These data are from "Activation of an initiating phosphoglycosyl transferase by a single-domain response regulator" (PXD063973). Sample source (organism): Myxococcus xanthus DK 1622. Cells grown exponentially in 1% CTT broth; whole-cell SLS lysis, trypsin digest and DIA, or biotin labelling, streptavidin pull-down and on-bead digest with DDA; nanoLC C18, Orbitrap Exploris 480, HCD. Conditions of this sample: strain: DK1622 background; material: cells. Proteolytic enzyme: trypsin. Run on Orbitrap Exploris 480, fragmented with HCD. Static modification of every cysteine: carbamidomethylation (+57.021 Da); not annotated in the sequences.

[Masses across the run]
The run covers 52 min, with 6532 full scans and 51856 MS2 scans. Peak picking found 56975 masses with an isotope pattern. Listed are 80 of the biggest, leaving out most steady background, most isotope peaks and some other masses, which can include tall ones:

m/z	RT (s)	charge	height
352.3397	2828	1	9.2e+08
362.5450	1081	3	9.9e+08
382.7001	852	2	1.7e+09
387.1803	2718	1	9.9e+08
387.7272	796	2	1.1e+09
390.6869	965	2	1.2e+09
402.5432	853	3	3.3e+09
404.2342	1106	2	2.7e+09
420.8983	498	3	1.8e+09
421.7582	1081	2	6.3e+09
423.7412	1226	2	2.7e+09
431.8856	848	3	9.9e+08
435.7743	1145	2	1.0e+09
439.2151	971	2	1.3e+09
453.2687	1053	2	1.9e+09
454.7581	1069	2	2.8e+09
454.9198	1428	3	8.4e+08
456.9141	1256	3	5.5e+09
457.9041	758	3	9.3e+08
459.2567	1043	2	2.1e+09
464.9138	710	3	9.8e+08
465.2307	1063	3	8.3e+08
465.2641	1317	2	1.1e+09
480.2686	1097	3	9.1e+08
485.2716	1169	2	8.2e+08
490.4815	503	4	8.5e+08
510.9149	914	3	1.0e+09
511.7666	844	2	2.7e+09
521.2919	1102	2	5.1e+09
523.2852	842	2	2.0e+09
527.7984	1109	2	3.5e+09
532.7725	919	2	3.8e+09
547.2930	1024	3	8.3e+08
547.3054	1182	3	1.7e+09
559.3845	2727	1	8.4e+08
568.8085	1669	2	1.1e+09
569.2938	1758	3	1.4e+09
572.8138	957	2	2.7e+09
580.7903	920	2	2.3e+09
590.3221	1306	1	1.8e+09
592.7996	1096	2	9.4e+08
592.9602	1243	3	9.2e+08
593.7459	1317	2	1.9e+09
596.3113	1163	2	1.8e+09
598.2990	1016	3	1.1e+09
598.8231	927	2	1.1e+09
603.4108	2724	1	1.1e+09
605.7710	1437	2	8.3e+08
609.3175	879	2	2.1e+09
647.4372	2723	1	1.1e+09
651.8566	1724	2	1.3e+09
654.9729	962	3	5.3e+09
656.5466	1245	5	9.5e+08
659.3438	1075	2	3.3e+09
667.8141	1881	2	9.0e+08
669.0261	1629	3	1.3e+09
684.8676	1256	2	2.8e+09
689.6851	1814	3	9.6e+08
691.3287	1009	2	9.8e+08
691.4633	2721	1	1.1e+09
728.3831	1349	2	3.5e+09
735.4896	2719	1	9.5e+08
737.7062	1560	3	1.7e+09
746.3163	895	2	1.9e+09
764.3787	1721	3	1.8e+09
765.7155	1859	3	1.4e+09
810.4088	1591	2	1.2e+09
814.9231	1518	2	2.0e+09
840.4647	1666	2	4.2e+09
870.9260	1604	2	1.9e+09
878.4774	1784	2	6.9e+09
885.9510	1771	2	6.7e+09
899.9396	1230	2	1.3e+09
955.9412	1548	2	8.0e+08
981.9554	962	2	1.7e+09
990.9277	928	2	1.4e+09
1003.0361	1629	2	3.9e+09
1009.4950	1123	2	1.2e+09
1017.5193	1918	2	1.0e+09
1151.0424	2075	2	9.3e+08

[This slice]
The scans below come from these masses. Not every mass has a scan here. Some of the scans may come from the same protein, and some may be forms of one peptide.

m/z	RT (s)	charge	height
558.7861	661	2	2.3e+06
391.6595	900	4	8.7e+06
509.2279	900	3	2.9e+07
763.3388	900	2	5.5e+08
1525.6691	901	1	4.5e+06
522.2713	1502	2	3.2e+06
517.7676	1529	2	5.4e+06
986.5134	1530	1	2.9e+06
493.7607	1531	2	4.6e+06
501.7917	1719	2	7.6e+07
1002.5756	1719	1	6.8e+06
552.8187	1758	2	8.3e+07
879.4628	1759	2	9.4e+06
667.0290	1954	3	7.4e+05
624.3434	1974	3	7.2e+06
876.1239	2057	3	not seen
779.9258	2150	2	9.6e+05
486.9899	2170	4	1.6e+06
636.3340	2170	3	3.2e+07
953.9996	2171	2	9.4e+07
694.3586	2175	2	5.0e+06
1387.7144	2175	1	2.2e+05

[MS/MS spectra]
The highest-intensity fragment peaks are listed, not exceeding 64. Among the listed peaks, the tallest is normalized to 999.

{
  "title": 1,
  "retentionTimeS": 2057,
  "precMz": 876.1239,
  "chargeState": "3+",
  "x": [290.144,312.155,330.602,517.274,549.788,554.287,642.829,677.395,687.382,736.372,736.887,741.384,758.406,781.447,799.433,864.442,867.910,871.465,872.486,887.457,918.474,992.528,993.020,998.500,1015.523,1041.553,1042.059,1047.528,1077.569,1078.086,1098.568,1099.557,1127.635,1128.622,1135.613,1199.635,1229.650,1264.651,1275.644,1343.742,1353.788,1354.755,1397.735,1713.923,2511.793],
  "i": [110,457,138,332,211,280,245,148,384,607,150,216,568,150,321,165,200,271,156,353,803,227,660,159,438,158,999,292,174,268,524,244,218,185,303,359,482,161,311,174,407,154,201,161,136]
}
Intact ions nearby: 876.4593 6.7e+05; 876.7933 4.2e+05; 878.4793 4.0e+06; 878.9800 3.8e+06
Identified fragments: 290.144 -> y2, 517.274 -> y4, 549.788 -> b10^2, 642.829 -> b11^2, 687.382 -> y6, 741.384 -> y7-NH3, 758.406 -> y7, 799.433 -> b7, 887.457 -> y8, 998.500 -> y9-NH3, 1015.523 -> y9, 1041.553 -> b9, 1098.568 -> b10, 1128.622 -> y10, 1229.650 -> y11, 1397.735 -> b12, 1713.923 -> y15
Sequence: RVEESVVNQGWITLQEAGINLDR
Confidence: 99%

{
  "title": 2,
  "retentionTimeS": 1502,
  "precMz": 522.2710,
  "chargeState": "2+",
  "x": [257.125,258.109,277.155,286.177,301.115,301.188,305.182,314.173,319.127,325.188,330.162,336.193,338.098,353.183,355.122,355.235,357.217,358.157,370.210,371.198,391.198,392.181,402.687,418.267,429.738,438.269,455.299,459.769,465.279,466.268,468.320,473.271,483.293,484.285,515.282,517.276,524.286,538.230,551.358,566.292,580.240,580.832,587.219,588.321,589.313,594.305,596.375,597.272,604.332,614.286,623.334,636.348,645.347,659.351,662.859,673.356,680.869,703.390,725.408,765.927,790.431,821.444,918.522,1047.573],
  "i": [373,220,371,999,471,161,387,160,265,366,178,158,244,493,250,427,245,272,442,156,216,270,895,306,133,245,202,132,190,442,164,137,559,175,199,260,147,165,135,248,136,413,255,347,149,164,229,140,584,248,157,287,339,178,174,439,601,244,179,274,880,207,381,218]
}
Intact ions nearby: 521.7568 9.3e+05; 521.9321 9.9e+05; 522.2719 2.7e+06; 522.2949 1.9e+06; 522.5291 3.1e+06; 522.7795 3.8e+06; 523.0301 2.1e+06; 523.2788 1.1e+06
Identified fragments: 257.125 -> b3, 301.115 -> y3-H2O, 319.127 -> y3, 353.183 -> b4-NH3, 370.210 -> b4, 455.299 -> a5, 465.279 -> b5-H2O, 466.268 -> b5-NH3, 483.293 -> b5, 596.375 -> b6, 725.408 -> b7
Sequence: QGALLLEQDG
Confidence: 99%

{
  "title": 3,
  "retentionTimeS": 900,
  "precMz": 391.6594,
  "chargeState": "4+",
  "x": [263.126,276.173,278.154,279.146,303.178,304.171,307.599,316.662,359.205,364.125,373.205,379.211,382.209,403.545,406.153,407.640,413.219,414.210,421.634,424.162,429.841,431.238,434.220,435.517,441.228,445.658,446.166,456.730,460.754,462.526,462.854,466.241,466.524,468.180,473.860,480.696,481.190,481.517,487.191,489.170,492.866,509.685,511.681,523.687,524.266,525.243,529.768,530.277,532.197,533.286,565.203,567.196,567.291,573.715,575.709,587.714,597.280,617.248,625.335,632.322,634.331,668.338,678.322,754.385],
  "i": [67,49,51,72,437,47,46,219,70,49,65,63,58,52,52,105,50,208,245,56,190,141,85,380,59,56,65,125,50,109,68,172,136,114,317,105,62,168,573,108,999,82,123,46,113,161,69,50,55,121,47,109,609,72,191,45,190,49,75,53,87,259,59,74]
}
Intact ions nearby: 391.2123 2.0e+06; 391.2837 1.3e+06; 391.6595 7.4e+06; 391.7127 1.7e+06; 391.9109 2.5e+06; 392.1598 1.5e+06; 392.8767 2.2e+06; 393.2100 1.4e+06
Identified fragments: 303.178 -> y3, 414.210 -> y4-NH3, 431.238 -> y4, 480.696 -> y8^2, 617.248 -> y10^2
Sequence: SGDACIAEYQQAGR + a calcium ion in place of two protons (+37.947 Da) (site open)
Confidence: 40%

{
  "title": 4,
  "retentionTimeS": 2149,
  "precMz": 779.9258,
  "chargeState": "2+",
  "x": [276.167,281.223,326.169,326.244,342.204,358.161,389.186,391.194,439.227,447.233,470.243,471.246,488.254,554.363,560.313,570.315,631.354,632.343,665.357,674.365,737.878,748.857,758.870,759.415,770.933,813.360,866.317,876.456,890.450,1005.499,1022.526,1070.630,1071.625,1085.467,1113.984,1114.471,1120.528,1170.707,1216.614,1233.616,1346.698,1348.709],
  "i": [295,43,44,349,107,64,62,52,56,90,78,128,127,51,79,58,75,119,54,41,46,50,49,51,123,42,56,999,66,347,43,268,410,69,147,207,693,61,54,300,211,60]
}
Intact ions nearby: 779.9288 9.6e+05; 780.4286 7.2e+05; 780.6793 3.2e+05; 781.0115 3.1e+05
Identified fragments: 276.167 -> y2, 326.244 -> b3, 342.204 -> LLD internal, 358.161 -> LDE internal, 391.194 -> y3, 471.246 -> LLDE internal, 632.343 -> y6, 876.456 -> y8, 1005.499 -> y9, 1120.528 -> y10, 1233.616 -> y11, 1346.698 -> y12
Sequence: VLLLDEPFGALDTR
Confidence: 99%

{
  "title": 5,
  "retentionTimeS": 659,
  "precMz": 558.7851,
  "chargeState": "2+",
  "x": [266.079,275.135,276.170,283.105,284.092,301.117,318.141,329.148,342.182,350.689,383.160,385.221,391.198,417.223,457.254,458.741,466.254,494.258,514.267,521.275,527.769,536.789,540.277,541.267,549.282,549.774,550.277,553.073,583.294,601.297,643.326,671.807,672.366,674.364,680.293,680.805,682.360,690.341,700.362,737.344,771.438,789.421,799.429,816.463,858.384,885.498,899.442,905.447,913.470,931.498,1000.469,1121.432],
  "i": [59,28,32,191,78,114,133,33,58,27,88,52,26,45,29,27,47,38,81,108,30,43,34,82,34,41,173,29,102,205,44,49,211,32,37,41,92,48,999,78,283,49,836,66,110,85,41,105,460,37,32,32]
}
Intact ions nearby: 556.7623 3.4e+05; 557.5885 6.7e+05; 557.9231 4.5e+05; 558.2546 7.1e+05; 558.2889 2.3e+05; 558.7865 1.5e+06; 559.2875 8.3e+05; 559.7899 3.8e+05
Identified fragments: 301.117 -> y3-NH3, 318.141 -> y3, 350.689 -> b6^2, 385.221 -> b3, 514.267 -> b4, 521.275 -> b9^2, 549.774 -> precursor-H2O^2, 550.277 -> precursor-NH3^2, 583.294 -> b5-H2O, 601.297 -> b5, 672.366 -> a6, 682.360 -> b6-H2O, 700.362 -> b6, 771.438 -> a7, 799.429 -> b7, 913.470 -> b8
Sequence: RVEESVVNQG
Confidence: 99%

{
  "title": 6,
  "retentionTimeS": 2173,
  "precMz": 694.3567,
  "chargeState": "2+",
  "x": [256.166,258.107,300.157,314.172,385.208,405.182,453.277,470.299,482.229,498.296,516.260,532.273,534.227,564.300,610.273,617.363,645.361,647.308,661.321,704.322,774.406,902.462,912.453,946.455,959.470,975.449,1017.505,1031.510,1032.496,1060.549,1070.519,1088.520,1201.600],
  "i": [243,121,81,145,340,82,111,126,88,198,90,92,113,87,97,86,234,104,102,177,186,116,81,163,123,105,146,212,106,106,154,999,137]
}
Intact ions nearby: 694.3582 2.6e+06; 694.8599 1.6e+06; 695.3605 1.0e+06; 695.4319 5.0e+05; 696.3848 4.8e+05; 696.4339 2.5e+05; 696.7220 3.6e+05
Identified fragments: 256.166 -> b3, 258.107 -> EQ internal, 300.157 -> EGL internal, 314.172 -> ALE internal, 385.208 -> b4, 470.299 -> a5, 498.296 -> b5, 617.363 -> a6, 645.361 -> b6, 774.406 -> b7, 902.462 -> b8, 1031.510 -> b9, 1070.519 -> b10-H2O, 1088.520 -> b10, 1201.600 -> b11
Sequence: AALELFEQEGLAP
Confidence: 99%

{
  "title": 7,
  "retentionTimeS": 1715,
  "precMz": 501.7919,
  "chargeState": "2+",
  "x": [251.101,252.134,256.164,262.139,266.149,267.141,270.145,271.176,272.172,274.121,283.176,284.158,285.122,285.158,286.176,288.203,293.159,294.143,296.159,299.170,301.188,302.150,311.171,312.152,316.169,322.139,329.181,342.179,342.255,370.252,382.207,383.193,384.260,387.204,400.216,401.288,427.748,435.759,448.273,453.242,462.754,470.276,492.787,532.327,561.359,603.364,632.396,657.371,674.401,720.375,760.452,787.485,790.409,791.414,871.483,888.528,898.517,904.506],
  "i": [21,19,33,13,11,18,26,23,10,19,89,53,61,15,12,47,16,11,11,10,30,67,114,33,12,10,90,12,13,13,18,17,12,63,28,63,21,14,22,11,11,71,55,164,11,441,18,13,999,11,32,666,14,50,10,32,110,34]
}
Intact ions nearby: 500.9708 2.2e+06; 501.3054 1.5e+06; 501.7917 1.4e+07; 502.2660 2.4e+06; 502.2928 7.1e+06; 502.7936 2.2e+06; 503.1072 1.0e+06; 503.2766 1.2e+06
Identified fragments: 256.164 -> LAA internal, 271.176 -> y2-NH3, 274.121 -> AAM internal, 286.176 -> TLA internal, 288.203 -> y2, 301.188 -> a3, 311.171 -> b3-H2O, 312.152 -> b3-NH3, 316.169 -> AML internal, 329.181 -> b3, 382.207 -> b4-H2O, 383.193 -> b4-NH3, 384.260 -> y3-NH3, 387.204 -> LAAM internal, 400.216 -> b4, 401.288 -> y3, 453.242 -> b5-H2O, 492.787 -> precursor-H2O^2, 532.327 -> y4, 603.364 -> y5, 657.371 -> y6-NH3, 674.401 -> y6, 787.485 -> y7, 888.528 -> y8
Sequence: NTLAAMLIR
Confidence: 99%
Likely co-fragmented peptide: VLLSSLQGAAITTVK/3 at m/z 500.97, with 448.273 -> y4, 561.359 -> y5, 632.396 -> y6, 760.452 -> y8

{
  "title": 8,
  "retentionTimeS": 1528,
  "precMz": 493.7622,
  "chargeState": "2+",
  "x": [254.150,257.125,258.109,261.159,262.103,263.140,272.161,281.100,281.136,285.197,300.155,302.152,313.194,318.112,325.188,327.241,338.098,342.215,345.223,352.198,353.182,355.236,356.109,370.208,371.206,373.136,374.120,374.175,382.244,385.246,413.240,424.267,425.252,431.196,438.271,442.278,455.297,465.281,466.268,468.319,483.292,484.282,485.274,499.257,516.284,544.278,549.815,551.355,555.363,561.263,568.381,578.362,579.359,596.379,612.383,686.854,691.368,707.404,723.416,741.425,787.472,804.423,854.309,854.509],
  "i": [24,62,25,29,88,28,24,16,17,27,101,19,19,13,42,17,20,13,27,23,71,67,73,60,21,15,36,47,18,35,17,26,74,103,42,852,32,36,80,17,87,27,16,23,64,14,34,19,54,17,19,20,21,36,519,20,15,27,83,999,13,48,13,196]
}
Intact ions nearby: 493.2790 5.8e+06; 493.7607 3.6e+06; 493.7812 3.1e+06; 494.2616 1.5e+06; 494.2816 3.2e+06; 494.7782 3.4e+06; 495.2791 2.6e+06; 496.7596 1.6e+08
Relative to scan 2, the neutral mass is about 57.02 Da lighter. Recurring here: that scan's b3, b4, b5 and b6. Shifted by that mass: scan 2's y3 to 262.103 (y2 here).
Identified fragments: 257.125 -> b3, 262.103 -> y2, 342.215 -> a4, 352.198 -> b4-H2O, 353.182 -> b4-NH3, 370.208 -> b4, 373.136 -> y3-H2O, 374.120 -> y3-NH3, 455.297 -> a5, 465.281 -> b5-H2O, 466.268 -> b5-NH3, 483.292 -> b5, 568.381 -> a6, 578.362 -> b6-H2O, 596.379 -> b6, 707.404 -> b7-H2O
Sequence: QGALLLEQD
Confidence: 90%

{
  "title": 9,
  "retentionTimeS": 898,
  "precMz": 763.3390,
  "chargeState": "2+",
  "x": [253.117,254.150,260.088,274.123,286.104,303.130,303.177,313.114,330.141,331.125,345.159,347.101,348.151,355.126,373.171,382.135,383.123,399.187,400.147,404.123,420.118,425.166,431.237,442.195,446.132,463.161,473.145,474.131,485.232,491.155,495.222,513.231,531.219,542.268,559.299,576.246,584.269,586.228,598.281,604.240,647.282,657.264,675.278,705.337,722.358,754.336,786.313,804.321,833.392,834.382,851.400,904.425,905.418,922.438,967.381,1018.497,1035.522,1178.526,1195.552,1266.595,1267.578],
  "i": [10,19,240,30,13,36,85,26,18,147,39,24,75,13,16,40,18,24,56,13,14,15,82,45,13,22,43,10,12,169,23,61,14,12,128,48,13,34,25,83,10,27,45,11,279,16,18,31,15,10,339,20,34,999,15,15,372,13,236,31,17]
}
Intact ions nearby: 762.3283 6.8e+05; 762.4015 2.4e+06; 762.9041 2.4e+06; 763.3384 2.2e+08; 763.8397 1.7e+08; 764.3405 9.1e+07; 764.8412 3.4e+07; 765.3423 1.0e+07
Identified fragments: 260.088 -> b3, 274.123 -> CI internal, 303.130 -> a4, 303.177 -> y3, 313.114 -> b4-H2O, 331.125 -> b4, 345.159 -> ACI internal, 347.101 -> DAC internal, 404.123 -> GDAC internal, 431.237 -> y4, 463.161 -> a5, 473.145 -> b5-H2O, 491.155 -> b5, 542.268 -> y5-NH3, 559.299 -> y5, 576.246 -> a6, 586.228 -> b6-H2O, 598.281 -> y10^2, 604.240 -> b6, 647.282 -> a7, 657.264 -> b7-H2O, 675.278 -> b7, 705.337 -> y6-NH3, 722.358 -> y6, 754.336 -> precursor-H2O^2, 786.313 -> b8-H2O, 804.321 -> b8, 833.392 -> y7-H2O, 851.400 -> y7, 904.425 -> y8-H2O, 905.418 -> y8-NH3, 922.438 -> y8, 967.381 -> b9, 1018.497 -> y9-NH3, 1035.522 -> y9, 1178.526 -> y10-NH3, 1195.552 -> y10, 1266.595 -> y11
Sequence: SGDACIAEYQQAGR
Confidence: 99%

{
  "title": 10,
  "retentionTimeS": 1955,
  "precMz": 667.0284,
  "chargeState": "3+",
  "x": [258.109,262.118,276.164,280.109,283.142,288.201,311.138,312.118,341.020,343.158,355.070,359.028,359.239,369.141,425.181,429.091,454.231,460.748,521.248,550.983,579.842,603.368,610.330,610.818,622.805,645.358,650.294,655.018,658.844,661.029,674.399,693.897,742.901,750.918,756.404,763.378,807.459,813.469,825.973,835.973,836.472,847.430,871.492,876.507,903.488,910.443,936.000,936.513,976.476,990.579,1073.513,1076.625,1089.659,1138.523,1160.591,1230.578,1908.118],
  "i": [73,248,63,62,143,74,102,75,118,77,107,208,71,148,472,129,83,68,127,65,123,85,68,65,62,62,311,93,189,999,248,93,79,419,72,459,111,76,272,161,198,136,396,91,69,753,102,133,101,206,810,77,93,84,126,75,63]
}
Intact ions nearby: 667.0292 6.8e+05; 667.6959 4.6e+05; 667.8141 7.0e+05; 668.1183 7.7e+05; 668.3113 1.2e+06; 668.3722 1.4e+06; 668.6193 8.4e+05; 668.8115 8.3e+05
Compared with scan 7, the neutral mass is about 996.49 Da heavier. Shared peaks include scan 7's y2, y5 and y6.
Identified fragments: 258.109 -> b2, 288.201 -> y2, 311.138 -> b3-H2O, 312.118 -> b3-NH3, 369.141 -> b4-NH3, 579.842 -> y10^2, 603.368 -> y5, 661.029 -> precursor-H2O^3, 674.399 -> y6, 693.897 -> y12^2, 750.918 -> y13^2, 807.459 -> y14^2, 835.973 -> y15^2, 836.472 -> y15^2+i, 847.430 -> b16-H2O^2, 871.492 -> y16^2, 936.000 -> y17^2
Sequence: QEAGINLDRNTLAAMLIR
Confidence: 99%

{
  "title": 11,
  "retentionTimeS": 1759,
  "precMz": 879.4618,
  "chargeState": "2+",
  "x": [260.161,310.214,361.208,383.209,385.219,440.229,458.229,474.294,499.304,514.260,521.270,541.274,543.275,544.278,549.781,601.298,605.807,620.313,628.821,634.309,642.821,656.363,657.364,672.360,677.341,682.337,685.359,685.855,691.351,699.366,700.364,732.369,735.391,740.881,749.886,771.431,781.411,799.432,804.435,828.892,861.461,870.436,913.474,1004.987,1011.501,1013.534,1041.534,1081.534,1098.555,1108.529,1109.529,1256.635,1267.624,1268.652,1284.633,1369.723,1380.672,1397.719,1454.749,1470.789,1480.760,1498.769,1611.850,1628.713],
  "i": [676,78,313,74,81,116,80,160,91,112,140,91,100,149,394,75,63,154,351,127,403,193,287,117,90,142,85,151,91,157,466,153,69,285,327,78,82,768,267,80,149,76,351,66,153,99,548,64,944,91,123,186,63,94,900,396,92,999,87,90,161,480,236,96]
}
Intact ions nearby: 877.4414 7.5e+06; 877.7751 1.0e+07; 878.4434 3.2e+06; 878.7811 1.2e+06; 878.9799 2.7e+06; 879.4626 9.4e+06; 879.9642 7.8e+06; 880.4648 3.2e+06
Against scan 5, the neutral mass is about 641.35 Da heavier. Shared peaks include scan 5's b3, b4, b5, b6, b7, b8 and b9^2.
Identified fragments: 260.161 -> y2, 361.208 -> y3, 385.219 -> b3, 474.294 -> y4, 514.260 -> b4, 521.270 -> b9^2, 549.781 -> b10^2, 601.298 -> b5, 634.309 -> b11-NH3^2, 642.821 -> b11^2, 699.366 -> b12^2, 700.364 -> b6, 740.881 -> b13-H2O^2, 749.886 -> b13^2, 799.432 -> b7, 913.474 -> b8, 1013.534 -> a9, 1041.534 -> b9, 1081.534 -> b10-NH3, 1098.555 -> b10, 1256.635 -> a11, 1284.633 -> b11, 1369.723 -> a12, 1397.719 -> b12, 1480.760 -> b13-H2O, 1498.769 -> b13, 1611.850 -> b14
Sequence: RVEESVVNQGWITLQ
Confidence: 99%

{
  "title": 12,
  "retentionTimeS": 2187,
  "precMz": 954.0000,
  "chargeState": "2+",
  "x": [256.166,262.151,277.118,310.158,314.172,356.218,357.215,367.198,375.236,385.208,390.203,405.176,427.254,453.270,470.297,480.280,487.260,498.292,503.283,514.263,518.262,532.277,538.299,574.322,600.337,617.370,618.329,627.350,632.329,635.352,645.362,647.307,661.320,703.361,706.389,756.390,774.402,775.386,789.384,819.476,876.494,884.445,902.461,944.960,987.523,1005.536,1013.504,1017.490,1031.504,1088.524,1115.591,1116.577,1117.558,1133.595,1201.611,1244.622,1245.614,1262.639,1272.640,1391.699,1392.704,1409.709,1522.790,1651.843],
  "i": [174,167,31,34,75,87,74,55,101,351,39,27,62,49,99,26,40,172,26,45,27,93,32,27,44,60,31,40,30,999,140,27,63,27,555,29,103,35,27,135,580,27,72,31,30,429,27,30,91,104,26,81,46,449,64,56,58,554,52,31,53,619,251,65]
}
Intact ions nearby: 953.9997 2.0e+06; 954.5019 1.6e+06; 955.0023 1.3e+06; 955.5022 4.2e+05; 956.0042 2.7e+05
Against scan 6, this peptide measures about 519.29 Da heavier. The peaks in common include that scan's b4, b5, b6, b7, b8, b9, b10 and b11.
Identified fragments: 256.166 -> b3, 262.151 -> y2, 277.118 -> FE internal, 314.172 -> ALE internal, 356.218 -> LEL internal, 357.215 -> a4, 367.198 -> b4-H2O, 375.236 -> y3, 385.208 -> b4, 390.203 -> ELF internal, 405.176 -> FEQ internal, 427.254 -> ALEL internal, 470.297 -> a5, 480.280 -> b5-H2O, 498.292 -> b5, 503.283 -> LELF internal, 518.262 -> LFEQ internal, 538.299 -> y4, 617.370 -> a6, 618.329 -> y5-NH3, 627.350 -> b6-H2O, 635.352 -> y5, 645.362 -> b6, 706.389 -> y6, 756.390 -> b7-H2O, 774.402 -> b7, 819.476 -> y7, 876.494 -> y8, 884.445 -> b8-H2O, 902.461 -> b8, 987.523 -> y9-H2O, 1005.536 -> y9, 1031.504 -> b9, 1088.524 -> b10, 1115.591 -> y10-H2O, 1116.577 -> y10-NH3, 1133.595 -> y10, 1201.611 -> b11, 1244.622 -> y11-H2O, 1245.614 -> y11-NH3, 1262.639 -> y11, 1272.640 -> b12, 1391.699 -> y12-H2O, 1392.704 -> y12-H2O+i, 1409.709 -> y12, 1522.790 -> y13, 1651.843 -> y14
Sequence: AALELFEQEGLAPYLSR
Confidence: 99%

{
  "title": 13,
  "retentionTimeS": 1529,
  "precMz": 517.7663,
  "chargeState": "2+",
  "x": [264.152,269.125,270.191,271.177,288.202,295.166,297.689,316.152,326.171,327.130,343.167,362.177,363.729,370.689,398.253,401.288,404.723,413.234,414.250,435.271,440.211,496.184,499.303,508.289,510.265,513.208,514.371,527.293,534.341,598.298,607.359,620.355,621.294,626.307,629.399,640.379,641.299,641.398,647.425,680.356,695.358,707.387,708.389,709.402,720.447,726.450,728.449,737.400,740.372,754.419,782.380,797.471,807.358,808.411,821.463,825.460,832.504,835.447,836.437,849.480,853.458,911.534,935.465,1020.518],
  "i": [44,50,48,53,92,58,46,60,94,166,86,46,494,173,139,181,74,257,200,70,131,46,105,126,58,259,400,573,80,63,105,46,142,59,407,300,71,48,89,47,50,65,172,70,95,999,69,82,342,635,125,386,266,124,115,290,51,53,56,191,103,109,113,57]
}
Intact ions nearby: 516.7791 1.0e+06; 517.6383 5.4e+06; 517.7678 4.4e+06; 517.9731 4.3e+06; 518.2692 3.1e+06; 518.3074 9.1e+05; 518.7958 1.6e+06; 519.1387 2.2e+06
Identified fragments: 295.166 -> y2, 362.177 -> b6-NH3^2, 370.689 -> b6^2, 414.250 -> b3, 621.294 -> y5, 740.372 -> b6, 807.358 -> y6, 825.460 -> a7, 835.447 -> b7-H2O, 836.437 -> b7-NH3, 853.458 -> b7, 935.465 -> y7
Sequence: VKWPNDLY
Confidence: 98%

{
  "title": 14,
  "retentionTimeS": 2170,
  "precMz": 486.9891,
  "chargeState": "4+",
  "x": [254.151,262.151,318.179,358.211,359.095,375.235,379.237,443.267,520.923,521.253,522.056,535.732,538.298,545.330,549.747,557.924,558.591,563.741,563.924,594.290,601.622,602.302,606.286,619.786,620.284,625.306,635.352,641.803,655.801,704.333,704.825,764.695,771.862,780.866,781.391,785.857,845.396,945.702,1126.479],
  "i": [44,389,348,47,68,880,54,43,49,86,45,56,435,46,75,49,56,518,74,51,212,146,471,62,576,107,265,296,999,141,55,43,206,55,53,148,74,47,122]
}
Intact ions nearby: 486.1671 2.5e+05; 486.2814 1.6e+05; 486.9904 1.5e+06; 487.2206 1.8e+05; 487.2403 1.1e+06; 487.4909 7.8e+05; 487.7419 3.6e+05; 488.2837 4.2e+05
Identified fragments: 262.151 -> y2, 318.179 -> y5^2, 358.211 -> y3-NH3, 375.235 -> y3, 538.298 -> y4, 635.352 -> y5, 771.862 -> y13-H2O^2, 780.866 -> y13^2, 845.396 -> y14^2, 1126.479 -> b10
Sequence: AALELFEQEGLAPYLSR plus a calcium ion in place of two protons (+37.947 Da), site not determined
Confidence: 40%

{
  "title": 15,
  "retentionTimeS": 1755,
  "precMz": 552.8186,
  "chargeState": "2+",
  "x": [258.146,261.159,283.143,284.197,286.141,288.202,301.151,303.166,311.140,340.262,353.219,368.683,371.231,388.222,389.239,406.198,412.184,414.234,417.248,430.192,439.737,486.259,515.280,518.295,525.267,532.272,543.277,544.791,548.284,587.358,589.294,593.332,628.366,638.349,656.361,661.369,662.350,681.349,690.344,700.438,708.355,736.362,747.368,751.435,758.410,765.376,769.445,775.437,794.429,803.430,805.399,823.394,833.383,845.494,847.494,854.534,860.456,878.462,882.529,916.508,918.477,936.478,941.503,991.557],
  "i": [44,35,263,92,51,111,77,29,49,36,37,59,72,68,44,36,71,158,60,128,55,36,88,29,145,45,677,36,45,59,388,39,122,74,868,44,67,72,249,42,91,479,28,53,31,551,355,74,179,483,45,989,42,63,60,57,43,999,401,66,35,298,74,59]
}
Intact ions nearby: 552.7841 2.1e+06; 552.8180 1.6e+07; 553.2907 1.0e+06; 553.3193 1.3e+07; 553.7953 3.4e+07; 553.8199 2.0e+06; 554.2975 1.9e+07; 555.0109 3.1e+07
Identified fragments: 284.197 -> IIG internal, 286.141 -> IGD internal, 301.151 -> GDK internal, 340.262 -> b3, 353.219 -> KEI-H2O internal, 371.231 -> KEI internal, 414.234 -> IGDK internal, 430.192 -> GDKE internal, 439.737 -> y8^2, 486.259 -> DKEI internal, 518.295 -> KEIF internal, 593.332 -> y5, 690.344 -> y6-H2O, 708.355 -> y6, 747.368 -> y7-H2O, 751.435 -> b7-H2O, 765.376 -> y7, 769.445 -> b7, 854.534 -> a8, 860.456 -> y8-H2O, 878.462 -> y8, 882.529 -> b8, 991.557 -> y9
Sequence: LIIGDKEIFG
Confidence: 99%

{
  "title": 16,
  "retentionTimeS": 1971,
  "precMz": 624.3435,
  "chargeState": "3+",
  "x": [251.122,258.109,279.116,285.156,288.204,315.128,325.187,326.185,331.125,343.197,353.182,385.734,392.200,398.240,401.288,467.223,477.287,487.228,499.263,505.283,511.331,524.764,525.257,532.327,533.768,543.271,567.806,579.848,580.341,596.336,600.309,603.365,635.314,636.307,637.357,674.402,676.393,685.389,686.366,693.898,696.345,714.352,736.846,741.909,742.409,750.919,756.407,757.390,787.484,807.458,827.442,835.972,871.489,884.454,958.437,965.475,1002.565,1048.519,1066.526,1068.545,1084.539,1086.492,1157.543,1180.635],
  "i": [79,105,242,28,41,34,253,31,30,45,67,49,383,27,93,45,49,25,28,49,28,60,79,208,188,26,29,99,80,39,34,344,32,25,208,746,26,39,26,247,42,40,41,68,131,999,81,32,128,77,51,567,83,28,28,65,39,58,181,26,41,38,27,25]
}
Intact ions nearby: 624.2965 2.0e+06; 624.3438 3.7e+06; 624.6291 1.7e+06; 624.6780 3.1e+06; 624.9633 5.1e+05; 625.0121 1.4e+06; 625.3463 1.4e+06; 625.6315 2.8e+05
Relative to scan 10, this peptide measures about 128.05 Da lighter. The peaks in common include scan 10's y5, y6, y10^2, y12^2, y13^2, y14^2, y15^2 and y16^2.
Identified fragments: 258.109 -> b3, 285.156 -> GIN internal, 288.204 -> y2, 353.182 -> b4-H2O, 385.734 -> y7-NH3^2, 398.240 -> GINL internal, 401.288 -> y3, 467.223 -> b5-H2O, 487.228 -> DRNT internal, 499.263 -> NLDR internal, 532.327 -> y4, 533.768 -> b10-H2O^2, 579.848 -> y10^2, 603.365 -> y5, 637.357 -> y11^2, 674.402 -> y6, 685.389 -> y12-NH3^2, 693.898 -> y12^2, 741.909 -> y13-H2O^2, 742.409 -> y13-NH3^2, 750.919 -> y13^2, 787.484 -> y7, 807.458 -> y14^2, 835.972 -> y15^2, 871.489 -> y16^2, 965.475 -> b9-H2O, 1002.565 -> y9, 1066.526 -> b10-H2O, 1084.539 -> b10
Sequence: EAGINLDRNTLAAMLIR
Confidence: 99%

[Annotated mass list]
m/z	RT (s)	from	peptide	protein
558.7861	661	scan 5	RVEESVVNQG	birA of Escherichia coli, a contaminant
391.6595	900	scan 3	SGDACIAEYQQAGR, carrying a calcium ion in place of two protons (+37.947 Da) at an undetermined site (only a guess)	birA of Escherichia coli, a contaminant, if the peptide is right
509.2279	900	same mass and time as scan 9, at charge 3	SGDACIAEYQQAGR	birA of Escherichia coli, a contaminant
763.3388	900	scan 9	SGDACIAEYQQAGR	birA of Escherichia coli, a contaminant
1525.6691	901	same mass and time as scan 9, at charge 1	SGDACIAEYQQAGR	birA of Escherichia coli, a contaminant
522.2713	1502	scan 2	QGALLLEQDG	birA of Escherichia coli, a contaminant
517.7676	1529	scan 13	VKWPNDLY	birA of Escherichia coli, a contaminant
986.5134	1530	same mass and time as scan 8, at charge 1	QGALLLEQD	birA of Escherichia coli, a contaminant
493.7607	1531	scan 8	QGALLLEQD	birA of Escherichia coli, a contaminant
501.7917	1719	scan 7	NTLAAMLIR	birA of Escherichia coli, a contaminant
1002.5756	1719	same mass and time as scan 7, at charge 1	NTLAAMLIR	birA of Escherichia coli, a contaminant
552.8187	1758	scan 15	LIIGDKEIFG	birA of Escherichia coli, a contaminant
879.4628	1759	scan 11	RVEESVVNQGWITLQ	birA of Escherichia coli, a contaminant
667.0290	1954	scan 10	QEAGINLDRNTLAAMLIR	birA of Escherichia coli, a contaminant
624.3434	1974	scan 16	EAGINLDRNTLAAMLIR	birA of Escherichia coli, a contaminant
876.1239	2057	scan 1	RVEESVVNQGWITLQEAGINLDR	birA of Escherichia coli, a contaminant
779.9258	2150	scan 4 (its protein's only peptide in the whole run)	VLLLDEPFGALDTR	cysA (rests on one peptide)
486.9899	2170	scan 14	AALELFEQEGLAPYLSR with a calcium ion in place of two protons (+37.947 Da); the site is not settled (only a guess)	birA of Escherichia coli, a contaminant, if the peptide is right
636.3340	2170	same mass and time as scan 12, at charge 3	AALELFEQEGLAPYLSR	birA of Escherichia coli, a contaminant
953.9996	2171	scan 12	AALELFEQEGLAPYLSR	birA of Escherichia coli, a contaminant
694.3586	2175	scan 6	AALELFEQEGLAP	birA of Escherichia coli, a contaminant
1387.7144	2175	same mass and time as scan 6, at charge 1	AALELFEQEGLAP	birA of Escherichia coli, a contaminant

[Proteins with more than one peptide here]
- Scans 1, 2, 5, 6, 7, 8, 9, 10, 11, 12, 13, 15 and 16: 13 peptides of Bifunctional ligase/repressor BirA (birA, P06709, Escherichia coli), a common contaminant. These scans cover residues 103-116, 171-178, 213-244, 248-264, 278-287 and 295-304 of its 321 residues. Scans 3 and 14 may belong here too.